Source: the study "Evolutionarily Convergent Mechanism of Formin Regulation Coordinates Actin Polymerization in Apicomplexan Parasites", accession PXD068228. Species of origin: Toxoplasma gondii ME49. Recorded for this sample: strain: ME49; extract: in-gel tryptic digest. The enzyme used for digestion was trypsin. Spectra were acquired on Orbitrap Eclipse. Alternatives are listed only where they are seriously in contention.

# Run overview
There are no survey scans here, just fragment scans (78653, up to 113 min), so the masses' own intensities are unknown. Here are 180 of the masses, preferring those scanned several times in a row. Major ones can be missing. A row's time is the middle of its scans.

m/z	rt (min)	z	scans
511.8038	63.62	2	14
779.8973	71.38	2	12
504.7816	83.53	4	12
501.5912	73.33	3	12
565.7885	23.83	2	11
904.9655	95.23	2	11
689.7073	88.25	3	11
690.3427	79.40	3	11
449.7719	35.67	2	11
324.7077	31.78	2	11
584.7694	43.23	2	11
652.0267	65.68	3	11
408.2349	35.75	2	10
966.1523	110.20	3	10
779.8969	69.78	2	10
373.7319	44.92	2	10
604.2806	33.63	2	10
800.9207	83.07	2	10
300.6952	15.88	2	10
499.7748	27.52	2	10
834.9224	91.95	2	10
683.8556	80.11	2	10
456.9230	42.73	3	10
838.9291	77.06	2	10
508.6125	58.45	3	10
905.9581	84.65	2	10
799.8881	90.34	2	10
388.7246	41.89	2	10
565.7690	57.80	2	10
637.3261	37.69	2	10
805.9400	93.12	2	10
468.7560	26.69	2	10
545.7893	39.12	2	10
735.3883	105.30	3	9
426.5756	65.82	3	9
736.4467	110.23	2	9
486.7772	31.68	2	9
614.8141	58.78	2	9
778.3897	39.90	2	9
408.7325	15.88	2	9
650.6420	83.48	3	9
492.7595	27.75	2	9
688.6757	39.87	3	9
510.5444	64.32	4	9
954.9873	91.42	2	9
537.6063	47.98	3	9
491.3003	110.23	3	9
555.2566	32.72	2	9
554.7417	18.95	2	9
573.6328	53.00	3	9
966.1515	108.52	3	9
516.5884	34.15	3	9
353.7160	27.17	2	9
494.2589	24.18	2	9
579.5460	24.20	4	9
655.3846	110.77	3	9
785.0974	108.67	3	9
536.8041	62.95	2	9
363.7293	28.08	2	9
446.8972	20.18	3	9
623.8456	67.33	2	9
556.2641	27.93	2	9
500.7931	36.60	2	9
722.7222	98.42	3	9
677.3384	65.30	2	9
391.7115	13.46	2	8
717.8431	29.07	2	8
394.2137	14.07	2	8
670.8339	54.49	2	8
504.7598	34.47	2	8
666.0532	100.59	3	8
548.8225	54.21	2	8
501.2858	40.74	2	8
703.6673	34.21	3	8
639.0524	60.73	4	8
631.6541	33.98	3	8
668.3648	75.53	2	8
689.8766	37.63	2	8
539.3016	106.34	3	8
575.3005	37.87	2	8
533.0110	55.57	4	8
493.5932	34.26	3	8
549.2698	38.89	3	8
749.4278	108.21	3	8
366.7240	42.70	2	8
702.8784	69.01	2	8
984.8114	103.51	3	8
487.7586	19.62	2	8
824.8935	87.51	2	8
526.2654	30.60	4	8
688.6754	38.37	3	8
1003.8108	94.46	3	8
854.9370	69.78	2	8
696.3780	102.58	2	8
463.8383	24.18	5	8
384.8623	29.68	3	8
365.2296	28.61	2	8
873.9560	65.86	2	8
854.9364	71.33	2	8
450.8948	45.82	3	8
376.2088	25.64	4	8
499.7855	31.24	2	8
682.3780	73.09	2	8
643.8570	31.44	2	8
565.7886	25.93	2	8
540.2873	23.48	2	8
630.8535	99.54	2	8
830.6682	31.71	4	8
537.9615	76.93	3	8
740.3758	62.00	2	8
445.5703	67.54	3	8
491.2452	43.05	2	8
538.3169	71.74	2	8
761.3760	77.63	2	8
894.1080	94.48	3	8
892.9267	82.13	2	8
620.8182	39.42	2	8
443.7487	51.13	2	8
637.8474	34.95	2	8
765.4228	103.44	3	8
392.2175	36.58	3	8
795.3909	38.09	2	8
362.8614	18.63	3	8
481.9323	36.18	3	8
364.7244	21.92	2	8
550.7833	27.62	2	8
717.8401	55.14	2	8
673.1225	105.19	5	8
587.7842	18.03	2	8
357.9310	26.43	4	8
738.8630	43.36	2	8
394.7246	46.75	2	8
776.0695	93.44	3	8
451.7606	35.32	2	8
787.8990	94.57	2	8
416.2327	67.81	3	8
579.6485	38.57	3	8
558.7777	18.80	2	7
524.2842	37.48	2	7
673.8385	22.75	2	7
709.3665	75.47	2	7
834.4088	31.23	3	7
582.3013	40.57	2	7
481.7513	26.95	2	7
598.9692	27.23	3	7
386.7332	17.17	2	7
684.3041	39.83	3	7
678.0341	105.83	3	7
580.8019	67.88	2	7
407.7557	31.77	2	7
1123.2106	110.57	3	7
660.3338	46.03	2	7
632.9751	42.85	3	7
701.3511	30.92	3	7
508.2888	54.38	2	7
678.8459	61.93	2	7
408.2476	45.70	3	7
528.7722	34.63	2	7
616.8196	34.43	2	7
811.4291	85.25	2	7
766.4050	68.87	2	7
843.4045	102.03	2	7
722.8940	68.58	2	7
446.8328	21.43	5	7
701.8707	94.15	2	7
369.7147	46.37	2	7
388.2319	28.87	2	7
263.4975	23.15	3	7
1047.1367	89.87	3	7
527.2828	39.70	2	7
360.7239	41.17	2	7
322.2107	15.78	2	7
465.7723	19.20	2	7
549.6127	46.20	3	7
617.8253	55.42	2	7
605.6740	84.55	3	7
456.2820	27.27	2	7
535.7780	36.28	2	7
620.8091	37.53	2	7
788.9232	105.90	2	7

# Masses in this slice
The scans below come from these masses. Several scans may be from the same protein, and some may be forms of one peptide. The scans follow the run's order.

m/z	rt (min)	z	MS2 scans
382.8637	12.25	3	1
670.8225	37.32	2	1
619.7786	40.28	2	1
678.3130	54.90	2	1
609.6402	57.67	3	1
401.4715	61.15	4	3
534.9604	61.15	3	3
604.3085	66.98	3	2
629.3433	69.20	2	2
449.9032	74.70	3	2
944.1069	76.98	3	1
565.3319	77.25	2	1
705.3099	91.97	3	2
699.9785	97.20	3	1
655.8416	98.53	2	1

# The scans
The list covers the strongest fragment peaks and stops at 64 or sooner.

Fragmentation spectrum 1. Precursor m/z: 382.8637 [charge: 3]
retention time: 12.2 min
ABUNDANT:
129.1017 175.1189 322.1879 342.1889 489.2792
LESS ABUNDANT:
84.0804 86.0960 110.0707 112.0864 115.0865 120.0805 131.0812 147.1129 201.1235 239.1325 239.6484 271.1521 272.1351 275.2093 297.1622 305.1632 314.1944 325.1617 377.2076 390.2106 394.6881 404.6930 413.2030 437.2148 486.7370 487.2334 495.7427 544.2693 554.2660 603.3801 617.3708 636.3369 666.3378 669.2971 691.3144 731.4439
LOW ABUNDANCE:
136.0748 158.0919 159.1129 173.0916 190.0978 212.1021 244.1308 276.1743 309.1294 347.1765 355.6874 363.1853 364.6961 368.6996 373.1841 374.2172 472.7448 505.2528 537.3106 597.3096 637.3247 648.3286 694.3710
Likeliest peptide: RGGAPDRDFR
Posterior probability: 0.99
Other candidates: none in contention
Labelled peaks: 175.1189 = y1; 322.1879 = y2; 437.2148 = y3; 297.1622 = y4^2; 495.7427 = y9^2; 271.1521 = b3; 342.1889 = b4; 554.2660 = b6; 355.6874 = b7^2; 413.2030 = b8^2; 486.7370 = b9^2; 158.0919 = y1-NH3; 305.1632 = y2-NH3; 691.3144 = y5-NH3; 394.6881 = y6-NH3^2; 487.2334 = y9-NH3^2; 325.1617 = b4-NH3; 347.1765 = b7-NH3^2; 404.6930 = b8-NH3^2; 314.1944 = a4; 272.1351 = DR internal; 112.0864 = Imm-R-NH3; 120.0805 = Imm-F

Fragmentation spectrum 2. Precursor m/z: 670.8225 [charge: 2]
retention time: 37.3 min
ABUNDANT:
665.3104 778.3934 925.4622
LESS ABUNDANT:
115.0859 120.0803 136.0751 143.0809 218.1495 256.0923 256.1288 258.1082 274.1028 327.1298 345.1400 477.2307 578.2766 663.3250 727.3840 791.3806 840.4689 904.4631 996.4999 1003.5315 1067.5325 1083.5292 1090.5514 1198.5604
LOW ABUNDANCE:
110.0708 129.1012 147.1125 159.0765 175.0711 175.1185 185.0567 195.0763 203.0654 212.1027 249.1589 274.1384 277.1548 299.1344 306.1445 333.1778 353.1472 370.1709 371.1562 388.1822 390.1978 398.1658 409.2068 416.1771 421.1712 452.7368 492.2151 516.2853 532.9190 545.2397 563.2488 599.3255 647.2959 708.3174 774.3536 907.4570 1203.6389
Likeliest peptide: AADSAFLSTSGDAK
Posterior probability: 0.99
Other candidates: none in contention
Labelled peaks: 147.1125 = y1; 218.1495 = y2; 333.1778 = y3; 390.1978 = y4; 477.2307 = y5; 578.2766 = y6; 665.3104 = y7; 778.3934 = y8; 925.4622 = y9; 996.4999 = y10; 1083.5292 = y11; 1198.5604 = y12; 143.0809 = b2; 258.1082 = b3; 345.1400 = b4; 416.1771 = b5; 563.2488 = b6; 129.1012 = y1-H2O; 647.2959 = y7-H2O; 907.4570 = y9-H2O; 327.1298 = b4-H2O; 398.1658 = b5-H2O; 545.2397 = b6-H2O; 115.0859 = a2; 388.1822 = a5; 159.0765 = SA internal; 175.0711 = DS-CO internal; 185.0567 = DS-H2O internal; 203.0654 = DS internal; 256.0923 = ADS-H2O internal; 274.1028 = ADS internal; 306.1445 = SAF internal; 421.1712 = DSAF internal; 120.0803 = Imm-F

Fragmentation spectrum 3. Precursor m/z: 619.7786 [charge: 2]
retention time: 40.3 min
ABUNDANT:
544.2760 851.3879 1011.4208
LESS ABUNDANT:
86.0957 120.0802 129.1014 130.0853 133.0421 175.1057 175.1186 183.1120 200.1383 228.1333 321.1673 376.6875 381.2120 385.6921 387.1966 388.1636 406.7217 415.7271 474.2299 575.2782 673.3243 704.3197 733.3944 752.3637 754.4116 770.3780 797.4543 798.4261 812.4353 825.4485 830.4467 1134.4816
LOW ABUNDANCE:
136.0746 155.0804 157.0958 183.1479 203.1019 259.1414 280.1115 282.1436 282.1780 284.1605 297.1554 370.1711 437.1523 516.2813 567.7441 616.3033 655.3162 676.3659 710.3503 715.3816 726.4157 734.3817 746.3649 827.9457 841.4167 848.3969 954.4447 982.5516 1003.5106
Likeliest peptide: NLC(+57.02)FETSPDR
Posterior probability: 0.99
Other candidates: none in contention
Labelled peaks: 175.1186 = y1; 387.1966 = y3; 474.2299 = y4; 575.2782 = y5; 704.3197 = y6; 851.3879 = y7; 1011.4208 = y8; 228.1333 = b2; 388.1636 = b3; 370.1711 = y3-NH3; 200.1383 = a2; 86.0957 = Imm-L/I; 120.0802 = Imm-F; 133.0421 = Imm-C(cam)

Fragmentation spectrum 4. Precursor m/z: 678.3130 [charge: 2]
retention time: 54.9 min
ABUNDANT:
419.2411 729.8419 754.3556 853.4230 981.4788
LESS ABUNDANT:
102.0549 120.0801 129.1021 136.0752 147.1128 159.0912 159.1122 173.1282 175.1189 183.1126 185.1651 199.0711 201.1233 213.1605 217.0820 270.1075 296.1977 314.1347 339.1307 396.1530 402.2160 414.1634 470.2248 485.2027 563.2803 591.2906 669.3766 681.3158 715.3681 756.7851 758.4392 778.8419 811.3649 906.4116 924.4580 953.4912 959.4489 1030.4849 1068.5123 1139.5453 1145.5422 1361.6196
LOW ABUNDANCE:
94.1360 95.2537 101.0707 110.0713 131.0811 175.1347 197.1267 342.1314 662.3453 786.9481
Likeliest peptide: ESASGAVYGDPFR
Posterior probability: 0.99
Other candidates: none in contention
Labelled peaks: 175.1189 = y1; 419.2411 = y3; 591.2906 = y5; 754.3556 = y6; 853.4230 = y7; 924.4580 = y8; 981.4788 = y9; 1068.5123 = y10; 1139.5453 = y11; 217.0820 = b2; 402.2160 = y3-NH3; 199.0711 = b2-H2O; 270.1075 = b3-H2O; 414.1634 = b5-H2O; 485.2027 = b6-H2O; 102.0549 = a1; 120.0801 = Imm-F; 136.0752 = Imm-Y

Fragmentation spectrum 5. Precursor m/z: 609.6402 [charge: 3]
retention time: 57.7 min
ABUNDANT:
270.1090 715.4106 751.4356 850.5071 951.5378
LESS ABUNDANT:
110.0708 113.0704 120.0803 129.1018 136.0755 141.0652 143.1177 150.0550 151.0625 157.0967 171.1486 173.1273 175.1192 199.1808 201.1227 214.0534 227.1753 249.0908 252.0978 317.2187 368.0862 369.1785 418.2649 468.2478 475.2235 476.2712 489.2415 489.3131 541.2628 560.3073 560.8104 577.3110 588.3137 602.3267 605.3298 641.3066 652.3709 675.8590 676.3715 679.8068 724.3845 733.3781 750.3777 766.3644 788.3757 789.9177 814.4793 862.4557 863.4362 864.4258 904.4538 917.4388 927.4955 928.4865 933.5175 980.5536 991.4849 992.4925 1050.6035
Likeliest peptide: TM(+15.99)IDGNEVHVIIAQDR
Posterior probability: 0.99
Other candidates: none in contention
Labelled peaks: 175.1192 = y1; 489.2415 = y4; 602.3267 = y5; 715.4106 = y6; 814.4793 = y7; 951.5378 = y8; 476.2712 = y8^2; 1050.6035 = y9; 675.8590 = y12^2; 733.3781 = y13^2; 789.9177 = y14^2; 863.4362 = y15^2; 249.0908 = b2; 110.0708 = Imm-H

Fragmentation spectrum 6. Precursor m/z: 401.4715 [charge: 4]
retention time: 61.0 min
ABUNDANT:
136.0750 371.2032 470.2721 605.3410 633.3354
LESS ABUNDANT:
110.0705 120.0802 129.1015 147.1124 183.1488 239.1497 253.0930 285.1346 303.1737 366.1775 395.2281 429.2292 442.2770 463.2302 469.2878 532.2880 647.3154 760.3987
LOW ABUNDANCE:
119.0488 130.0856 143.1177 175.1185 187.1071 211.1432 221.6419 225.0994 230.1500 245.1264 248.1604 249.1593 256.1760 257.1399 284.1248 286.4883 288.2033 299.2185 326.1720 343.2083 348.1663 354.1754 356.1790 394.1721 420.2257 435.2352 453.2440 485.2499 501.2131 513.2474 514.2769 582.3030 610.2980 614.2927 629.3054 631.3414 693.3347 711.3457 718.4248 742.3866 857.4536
Likeliest peptide: VRDVYLPLDHFTK
Posterior probability: 0.99
Other candidates: none in contention
Labelled peaks: 147.1124 = y1; 248.1604 = y2; 395.2281 = y3; 532.2880 = y4; 647.3154 = y5; 760.3987 = y6; 857.4536 = y7; 429.2292 = y7^2; 286.4883 = y7^3; 256.1760 = b2; 371.2032 = b3; 470.2721 = b4; 633.3354 = b5; 129.1015 = y1-H2O; 130.0856 = y1-NH3; 230.1500 = y2-H2O; 514.2769 = y4-H2O; 629.3054 = y5-H2O; 742.3866 = y6-H2O; 420.2257 = y7-H2O^2; 239.1497 = b2-NH3; 120.0802 = b2-NH3^2; 354.1754 = b3-NH3; 453.2440 = b4-NH3; 343.2083 = a3; 442.2770 = a4; 605.3410 = a5; 183.1488 = LP-CO internal; 211.1432 = LP internal; 225.0994 = DH-CO internal; 253.0930 = DH internal; 257.1399 = HF-CO internal; 285.1346 = HF internal; 326.1720 = PLD internal; 366.1775 = LDH internal; 463.2302 = PLDH internal; 513.2474 = LDHF internal; 610.2980 = PLDHF internal; 711.3457 = PLDHFT internal; 110.0705 = Imm-H; 136.0750 = Imm-Y

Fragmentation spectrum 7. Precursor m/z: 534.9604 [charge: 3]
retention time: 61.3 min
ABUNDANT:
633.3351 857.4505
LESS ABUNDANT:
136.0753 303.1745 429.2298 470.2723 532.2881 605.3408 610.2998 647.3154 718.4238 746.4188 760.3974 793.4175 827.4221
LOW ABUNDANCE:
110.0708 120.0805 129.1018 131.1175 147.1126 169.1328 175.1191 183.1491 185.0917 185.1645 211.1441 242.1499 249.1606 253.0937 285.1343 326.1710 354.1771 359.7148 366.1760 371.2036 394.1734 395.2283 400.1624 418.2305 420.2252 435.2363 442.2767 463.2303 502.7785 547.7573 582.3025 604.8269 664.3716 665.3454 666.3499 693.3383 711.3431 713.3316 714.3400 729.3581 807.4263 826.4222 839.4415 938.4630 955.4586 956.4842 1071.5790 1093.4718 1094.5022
Same neutral mass as scan 6, at another charge and at about the same time. Shared peaks include that scan's b5, y1, y3, y4, y5, y6, y7 and y7^2.
Likeliest peptide: VRDVYLPLDHFTK
Posterior probability: 0.99
Other candidates: none in contention
Labelled peaks: 147.1126 = y1; 395.2283 = y3; 532.2881 = y4; 647.3154 = y5; 760.3974 = y6; 857.4505 = y7; 429.2298 = y7^2; 371.2036 = b3; 470.2723 = b4; 633.3351 = b5; 746.4188 = b6; 1071.5790 = b9; 604.8269 = b10^2; 129.1018 = y1-H2O; 839.4415 = y7-H2O; 420.2252 = y7-H2O^2; 665.3454 = y11-H2O^2; 120.0805 = b2-NH3^2; 354.1771 = b3-NH3; 442.2767 = a4; 605.3408 = a5; 718.4238 = a6; 183.1491 = LP-CO internal; 211.1441 = LP internal; 253.0937 = DH internal; 285.1343 = HF internal; 326.1710 = PLD internal; 366.1760 = LDH internal; 400.1624 = DHF internal; 463.2303 = PLDH internal; 610.2998 = PLDHF internal; 711.3431 = PLDHFT internal; 110.0708 = Imm-H; 136.0753 = Imm-Y

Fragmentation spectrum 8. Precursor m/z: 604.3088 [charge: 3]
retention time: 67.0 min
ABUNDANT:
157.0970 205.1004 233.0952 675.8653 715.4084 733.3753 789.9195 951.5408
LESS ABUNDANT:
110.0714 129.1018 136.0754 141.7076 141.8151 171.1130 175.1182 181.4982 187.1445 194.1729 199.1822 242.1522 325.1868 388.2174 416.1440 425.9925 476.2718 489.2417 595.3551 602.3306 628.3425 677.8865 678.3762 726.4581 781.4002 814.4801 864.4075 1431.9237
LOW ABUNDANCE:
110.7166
Relative to scan 5, the neutral mass is about 15.99 Da lighter. The peaks in common include that scan's y5, y6, y7, y8, y8^2, y12^2, y13^2 and y14^2. Shifted by that mass: scan 5's b2 to 233.0952.
Likeliest peptide: TMIDGNEVHVIIAQDR
Posterior probability: 0.99
Other candidates: none in contention
Labelled peaks: 175.1182 = y1; 489.2417 = y4; 602.3306 = y5; 715.4084 = y6; 814.4801 = y7; 951.5408 = y8; 476.2718 = y8^2; 675.8653 = y12^2; 733.3753 = y13^2; 789.9195 = y14^2; 233.0952 = b2; 781.4002 = y14-NH3^2; 205.1004 = a2; 416.1440 = DGNE internal; 110.0714 = Imm-H

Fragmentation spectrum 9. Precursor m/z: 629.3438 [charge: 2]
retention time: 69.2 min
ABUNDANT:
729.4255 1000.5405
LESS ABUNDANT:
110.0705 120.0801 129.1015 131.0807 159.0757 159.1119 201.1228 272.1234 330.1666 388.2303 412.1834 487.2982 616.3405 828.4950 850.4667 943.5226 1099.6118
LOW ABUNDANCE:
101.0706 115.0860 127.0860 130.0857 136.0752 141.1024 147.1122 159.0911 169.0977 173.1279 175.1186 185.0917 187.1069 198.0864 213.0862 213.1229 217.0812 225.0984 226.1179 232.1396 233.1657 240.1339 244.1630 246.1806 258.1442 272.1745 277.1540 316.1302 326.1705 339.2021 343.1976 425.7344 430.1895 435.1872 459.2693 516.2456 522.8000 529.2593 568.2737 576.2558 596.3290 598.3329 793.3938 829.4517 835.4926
Likeliest peptide: SAVGDVLEVGVGR
Posterior probability: 0.99
Other candidates: none in contention
Labelled peaks: 175.1186 = y1; 232.1396 = y2; 388.2303 = y4; 487.2982 = y5; 616.3405 = y6; 729.4255 = y7; 828.4950 = y8; 943.5226 = y9; 1000.5405 = y10; 1099.6118 = y11; 159.0757 = b2; 258.1442 = b3; 430.1895 = b5; 529.2593 = b6; 598.3329 = y6-H2O; 240.1339 = b3-H2O; 412.1834 = b5-H2O; 131.0807 = a2; 272.1234 = VGD internal

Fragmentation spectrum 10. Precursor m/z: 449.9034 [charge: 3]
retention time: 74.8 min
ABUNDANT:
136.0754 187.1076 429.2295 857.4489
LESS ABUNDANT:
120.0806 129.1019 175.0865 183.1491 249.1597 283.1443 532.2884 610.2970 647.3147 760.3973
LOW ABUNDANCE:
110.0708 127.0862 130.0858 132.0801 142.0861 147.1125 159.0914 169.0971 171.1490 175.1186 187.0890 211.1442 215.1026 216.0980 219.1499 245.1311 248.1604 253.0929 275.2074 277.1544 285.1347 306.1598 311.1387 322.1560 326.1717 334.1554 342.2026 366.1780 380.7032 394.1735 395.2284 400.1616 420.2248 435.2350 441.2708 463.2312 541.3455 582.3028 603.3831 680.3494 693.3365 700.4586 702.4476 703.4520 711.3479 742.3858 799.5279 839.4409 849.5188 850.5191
Compared with scan 6, the neutral mass is about 255.17 Da lighter. The peaks in common include that scan's y1, y2, y3, y4, y5, y6, y7 and y7^2. Shifted by that mass: scan 6's b4 to 215.1026 (b2 here).
Likeliest peptide: DVYLPLDHFTK
Posterior probability: 0.99
Other candidates: none in contention
Labelled peaks: 147.1125 = y1; 248.1604 = y2; 395.2284 = y3; 532.2884 = y4; 647.3147 = y5; 760.3973 = y6; 380.7032 = y6^2; 857.4489 = y7; 429.2295 = y7^2; 215.1026 = b2; 129.1019 = y1-H2O; 130.0858 = y1-NH3; 742.3858 = y6-H2O; 839.4409 = y7-H2O; 420.2248 = y7-H2O^2; 187.1076 = a2; 183.1491 = LP-CO internal; 211.1442 = LP internal; 249.1597 = YL-CO internal; 253.0929 = DH internal; 277.1544 = YL internal; 285.1347 = HF internal; 326.1717 = PLD internal; 366.1780 = LDH internal; 400.1616 = DHF internal; 463.2312 = PLDH internal; 610.2970 = PLDHF internal; 711.3479 = PLDHFT internal; 110.0708 = Imm-H; 120.0806 = Imm-F; 136.0754 = Imm-Y

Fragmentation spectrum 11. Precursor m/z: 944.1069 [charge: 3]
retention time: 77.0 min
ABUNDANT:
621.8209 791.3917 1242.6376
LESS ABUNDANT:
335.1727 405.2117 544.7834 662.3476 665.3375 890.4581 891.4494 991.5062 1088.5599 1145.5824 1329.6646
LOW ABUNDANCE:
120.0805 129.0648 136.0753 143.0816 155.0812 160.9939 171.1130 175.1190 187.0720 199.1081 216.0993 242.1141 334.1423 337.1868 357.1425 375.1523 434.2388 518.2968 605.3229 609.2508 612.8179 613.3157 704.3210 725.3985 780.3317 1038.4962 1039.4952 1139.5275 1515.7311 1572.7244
Likeliest peptide: KESTEEAGSSDLAKALGAM(+15.99)DM(+15.99)ASLETR
Posterior probability: 0.55
Other candidates: none in contention
Labelled peaks: 175.1190 = y1; 405.2117 = y3; 518.2968 = y4; 605.3229 = y5; 704.3210 = b6; 609.2508 = b12-NH3^2

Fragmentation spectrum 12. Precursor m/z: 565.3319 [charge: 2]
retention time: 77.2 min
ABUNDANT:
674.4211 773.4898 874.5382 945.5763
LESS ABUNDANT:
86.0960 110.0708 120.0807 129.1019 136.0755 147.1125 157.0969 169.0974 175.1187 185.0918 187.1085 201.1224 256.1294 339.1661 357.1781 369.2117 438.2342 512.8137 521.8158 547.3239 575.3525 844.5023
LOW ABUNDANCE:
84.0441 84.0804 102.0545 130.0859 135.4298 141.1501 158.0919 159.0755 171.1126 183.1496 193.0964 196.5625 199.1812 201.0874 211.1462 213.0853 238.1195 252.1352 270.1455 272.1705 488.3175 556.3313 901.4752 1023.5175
Likeliest peptide: SPATVVSSLLR
Posterior probability: 0.99
Other candidates: none in contention
Labelled peaks: 175.1187 = y1; 488.3175 = y4; 575.3525 = y5; 674.4211 = y6; 773.4898 = y7; 874.5382 = y8; 945.5763 = y9; 521.8158 = y10^2; 185.0918 = b2; 256.1294 = b3; 357.1781 = b4; 158.0919 = y1-NH3; 512.8137 = y10-H2O^2; 238.1195 = b3-H2O; 339.1661 = b4-H2O; 438.2342 = b5-H2O; 157.0969 = a2; 556.3313 = p-H2O^2; 169.0974 = PA internal; 187.1085 = VS internal; 201.1224 = TV internal; 252.1352 = PAT-H2O internal; 270.1455 = PAT internal; 369.2117 = PATV internal; 86.0960 = Imm-L/I

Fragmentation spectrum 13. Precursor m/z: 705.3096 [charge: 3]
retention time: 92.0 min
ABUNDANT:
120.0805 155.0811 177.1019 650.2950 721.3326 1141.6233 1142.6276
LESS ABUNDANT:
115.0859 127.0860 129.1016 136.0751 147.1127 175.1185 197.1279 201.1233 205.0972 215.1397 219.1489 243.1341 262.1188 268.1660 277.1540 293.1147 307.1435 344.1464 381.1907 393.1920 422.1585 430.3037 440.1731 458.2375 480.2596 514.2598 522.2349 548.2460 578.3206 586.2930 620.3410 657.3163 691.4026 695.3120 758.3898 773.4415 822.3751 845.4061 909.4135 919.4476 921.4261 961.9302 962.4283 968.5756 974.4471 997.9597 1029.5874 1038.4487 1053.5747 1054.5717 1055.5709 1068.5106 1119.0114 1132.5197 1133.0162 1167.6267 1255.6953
Likeliest peptide: GFGFVEFYEESTAQEAM(+15.99)R
Posterior probability: 0.99
Other candidates: none in contention
Labelled peaks: 175.1185 = y1; 393.1920 = y3; 522.2349 = y4; 650.2950 = y5; 721.3326 = y6; 822.3751 = y7; 909.4135 = y8; 1038.4487 = y9; 205.0972 = b2; 262.1188 = b3; 458.2375 = y4-CH4SO; 586.2930 = y5-CH4SO; 845.4061 = y8-CH4SO; 177.1019 = a2; 422.1585 = YEE internal; 120.0805 = Imm-F; 136.0751 = Imm-Y

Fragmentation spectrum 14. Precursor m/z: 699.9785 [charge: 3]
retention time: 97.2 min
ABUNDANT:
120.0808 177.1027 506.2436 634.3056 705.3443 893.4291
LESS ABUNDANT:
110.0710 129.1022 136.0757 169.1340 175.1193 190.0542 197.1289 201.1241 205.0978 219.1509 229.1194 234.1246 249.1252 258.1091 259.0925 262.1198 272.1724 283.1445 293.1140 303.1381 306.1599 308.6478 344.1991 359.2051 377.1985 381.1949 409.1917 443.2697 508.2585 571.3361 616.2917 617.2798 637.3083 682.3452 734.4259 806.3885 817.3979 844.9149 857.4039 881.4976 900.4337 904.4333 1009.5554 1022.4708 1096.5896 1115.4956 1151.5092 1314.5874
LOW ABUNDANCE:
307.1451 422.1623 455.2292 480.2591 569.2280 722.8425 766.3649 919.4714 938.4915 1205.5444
Relative to scan 13, the neutral mass is about 15.99 Da lighter. Shared peaks include that scan's b2, b3 and y1. Shifted by that mass: that scan's y3 to 377.1985, y4 to 506.2436, y5 to 634.3056, y6 to 705.3443, y7 to 806.3885.
Likeliest peptide: GFGFVEFYEESTAQEAMR
Posterior probability: 0.99
Other candidates: none in contention
Labelled peaks: 175.1193 = y1; 306.1599 = y2; 377.1985 = y3; 506.2436 = y4; 634.3056 = y5; 705.3443 = y6; 806.3885 = y7; 893.4291 = y8; 1022.4708 = y9; 1151.5092 = y10; 1314.5874 = y11; 205.0978 = b2; 262.1198 = b3; 409.1917 = b4; 508.2585 = b5; 637.3083 = b6; 1205.5444 = b10; 616.2917 = y5-H2O; 617.2798 = y5-NH3; 308.6478 = y5-H2O^2; 766.3649 = b7-H2O; 177.1027 = a2; 234.1246 = a3; 381.1949 = a4; 201.1241 = VE-CO internal; 229.1194 = VE internal; 258.1091 = QE internal; 259.0925 = EE internal; 293.1140 = YE internal; 422.1623 = YEE internal; 569.2280 = EFYE internal; 120.0808 = Imm-F; 136.0757 = Imm-Y

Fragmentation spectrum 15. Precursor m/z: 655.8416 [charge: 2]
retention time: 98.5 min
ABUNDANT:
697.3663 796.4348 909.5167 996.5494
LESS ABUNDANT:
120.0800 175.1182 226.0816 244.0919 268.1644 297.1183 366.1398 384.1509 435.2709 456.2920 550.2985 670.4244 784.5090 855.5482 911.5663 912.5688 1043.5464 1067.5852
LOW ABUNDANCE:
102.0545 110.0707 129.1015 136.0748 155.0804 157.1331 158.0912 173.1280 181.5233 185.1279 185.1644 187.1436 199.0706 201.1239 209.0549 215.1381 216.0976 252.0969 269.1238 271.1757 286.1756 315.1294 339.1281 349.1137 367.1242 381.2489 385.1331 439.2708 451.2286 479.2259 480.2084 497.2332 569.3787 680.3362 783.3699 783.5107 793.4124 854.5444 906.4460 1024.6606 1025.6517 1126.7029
Likeliest peptide: ENASLVFDFLR
Posterior probability: 0.99
Other candidates: none in contention
Labelled peaks: 175.1182 = y1; 435.2709 = y3; 550.2985 = y4; 697.3663 = y5; 796.4348 = y6; 909.5167 = y7; 996.5494 = y8; 1067.5852 = y9; 244.0919 = b2; 315.1294 = b3; 158.0912 = y1-NH3; 271.1757 = y2-NH3; 680.3362 = y5-NH3; 226.0816 = b2-H2O; 297.1183 = b3-H2O; 384.1509 = b4-H2O; 385.1331 = b4-NH3; 497.2332 = b5-H2O; 102.0545 = a1; 216.0976 = a2; 173.1280 = SL-CO internal; 201.1239 = SL internal; 120.0800 = Imm-F

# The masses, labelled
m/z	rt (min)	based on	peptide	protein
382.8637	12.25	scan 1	RGGAPDRDFR	RNA recognition motif-containing protein (S8F4M6)
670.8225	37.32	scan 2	AADSAFLSTSGDAK	Methyltransferase domain-containing protein (S8ENN8)
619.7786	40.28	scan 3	NLC(+57.02)FETSPDR	RNA recognition motif-containing protein (S8F4M6)
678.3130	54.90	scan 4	ESASGAVYGDPFR	Methyltransferase domain-containing protein (S8ENN8)
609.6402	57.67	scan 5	TM(+15.99)IDGNEVHVIIAQDR	RNA recognition motif-containing protein (S8F4M6)
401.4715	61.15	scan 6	VRDVYLPLDHFTK	RNA recognition motif-containing protein (S8F4M6)
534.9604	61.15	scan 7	VRDVYLPLDHFTK	RNA recognition motif-containing protein (S8F4M6)
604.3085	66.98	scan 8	TMIDGNEVHVIIAQDR	RNA recognition motif-containing protein (S8F4M6)
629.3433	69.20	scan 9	SAVGDVLEVGVGR	Methyltransferase domain-containing protein (S8ENN8)
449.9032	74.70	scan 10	DVYLPLDHFTK	RNA recognition motif-containing protein (S8F4M6)
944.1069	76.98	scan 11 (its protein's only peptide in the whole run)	KESTEEAGSSDLAKALGAM(+15.99)DM(+15.99)ASLETR (uncertain)	Hydrolase (S8EYN6), if the peptide is right (rests on one peptide)
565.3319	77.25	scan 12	SPATVVSSLLR	Methyltransferase domain-containing protein (S8ENN8)
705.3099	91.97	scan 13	GFGFVEFYEESTAQEAM(+15.99)R	RNA recognition motif-containing protein (S8F4M6)
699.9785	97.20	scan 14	GFGFVEFYEESTAQEAMR	RNA recognition motif-containing protein (S8F4M6)
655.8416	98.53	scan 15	ENASLVFDFLR	Methyltransferase domain-containing protein (S8ENN8)

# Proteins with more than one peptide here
- Scans 1, 3, 5, 6, 7, 8, 10, 13 and 14: 6 peptides of RNA recognition motif-containing protein (TGME49_270640, S8F4M6). These scans cover residues 11-20, 31-43, 47-64, 69-84 and 100-109 of its 208 residues.
- Scans 2, 4, 9, 12 and 15: 5 peptides of Methyltransferase domain-containing protein (TGME49_247590, S8ENN8). These scans cover residues 418-442, 494-506, 585-595 and 832-844 of its 883 residues.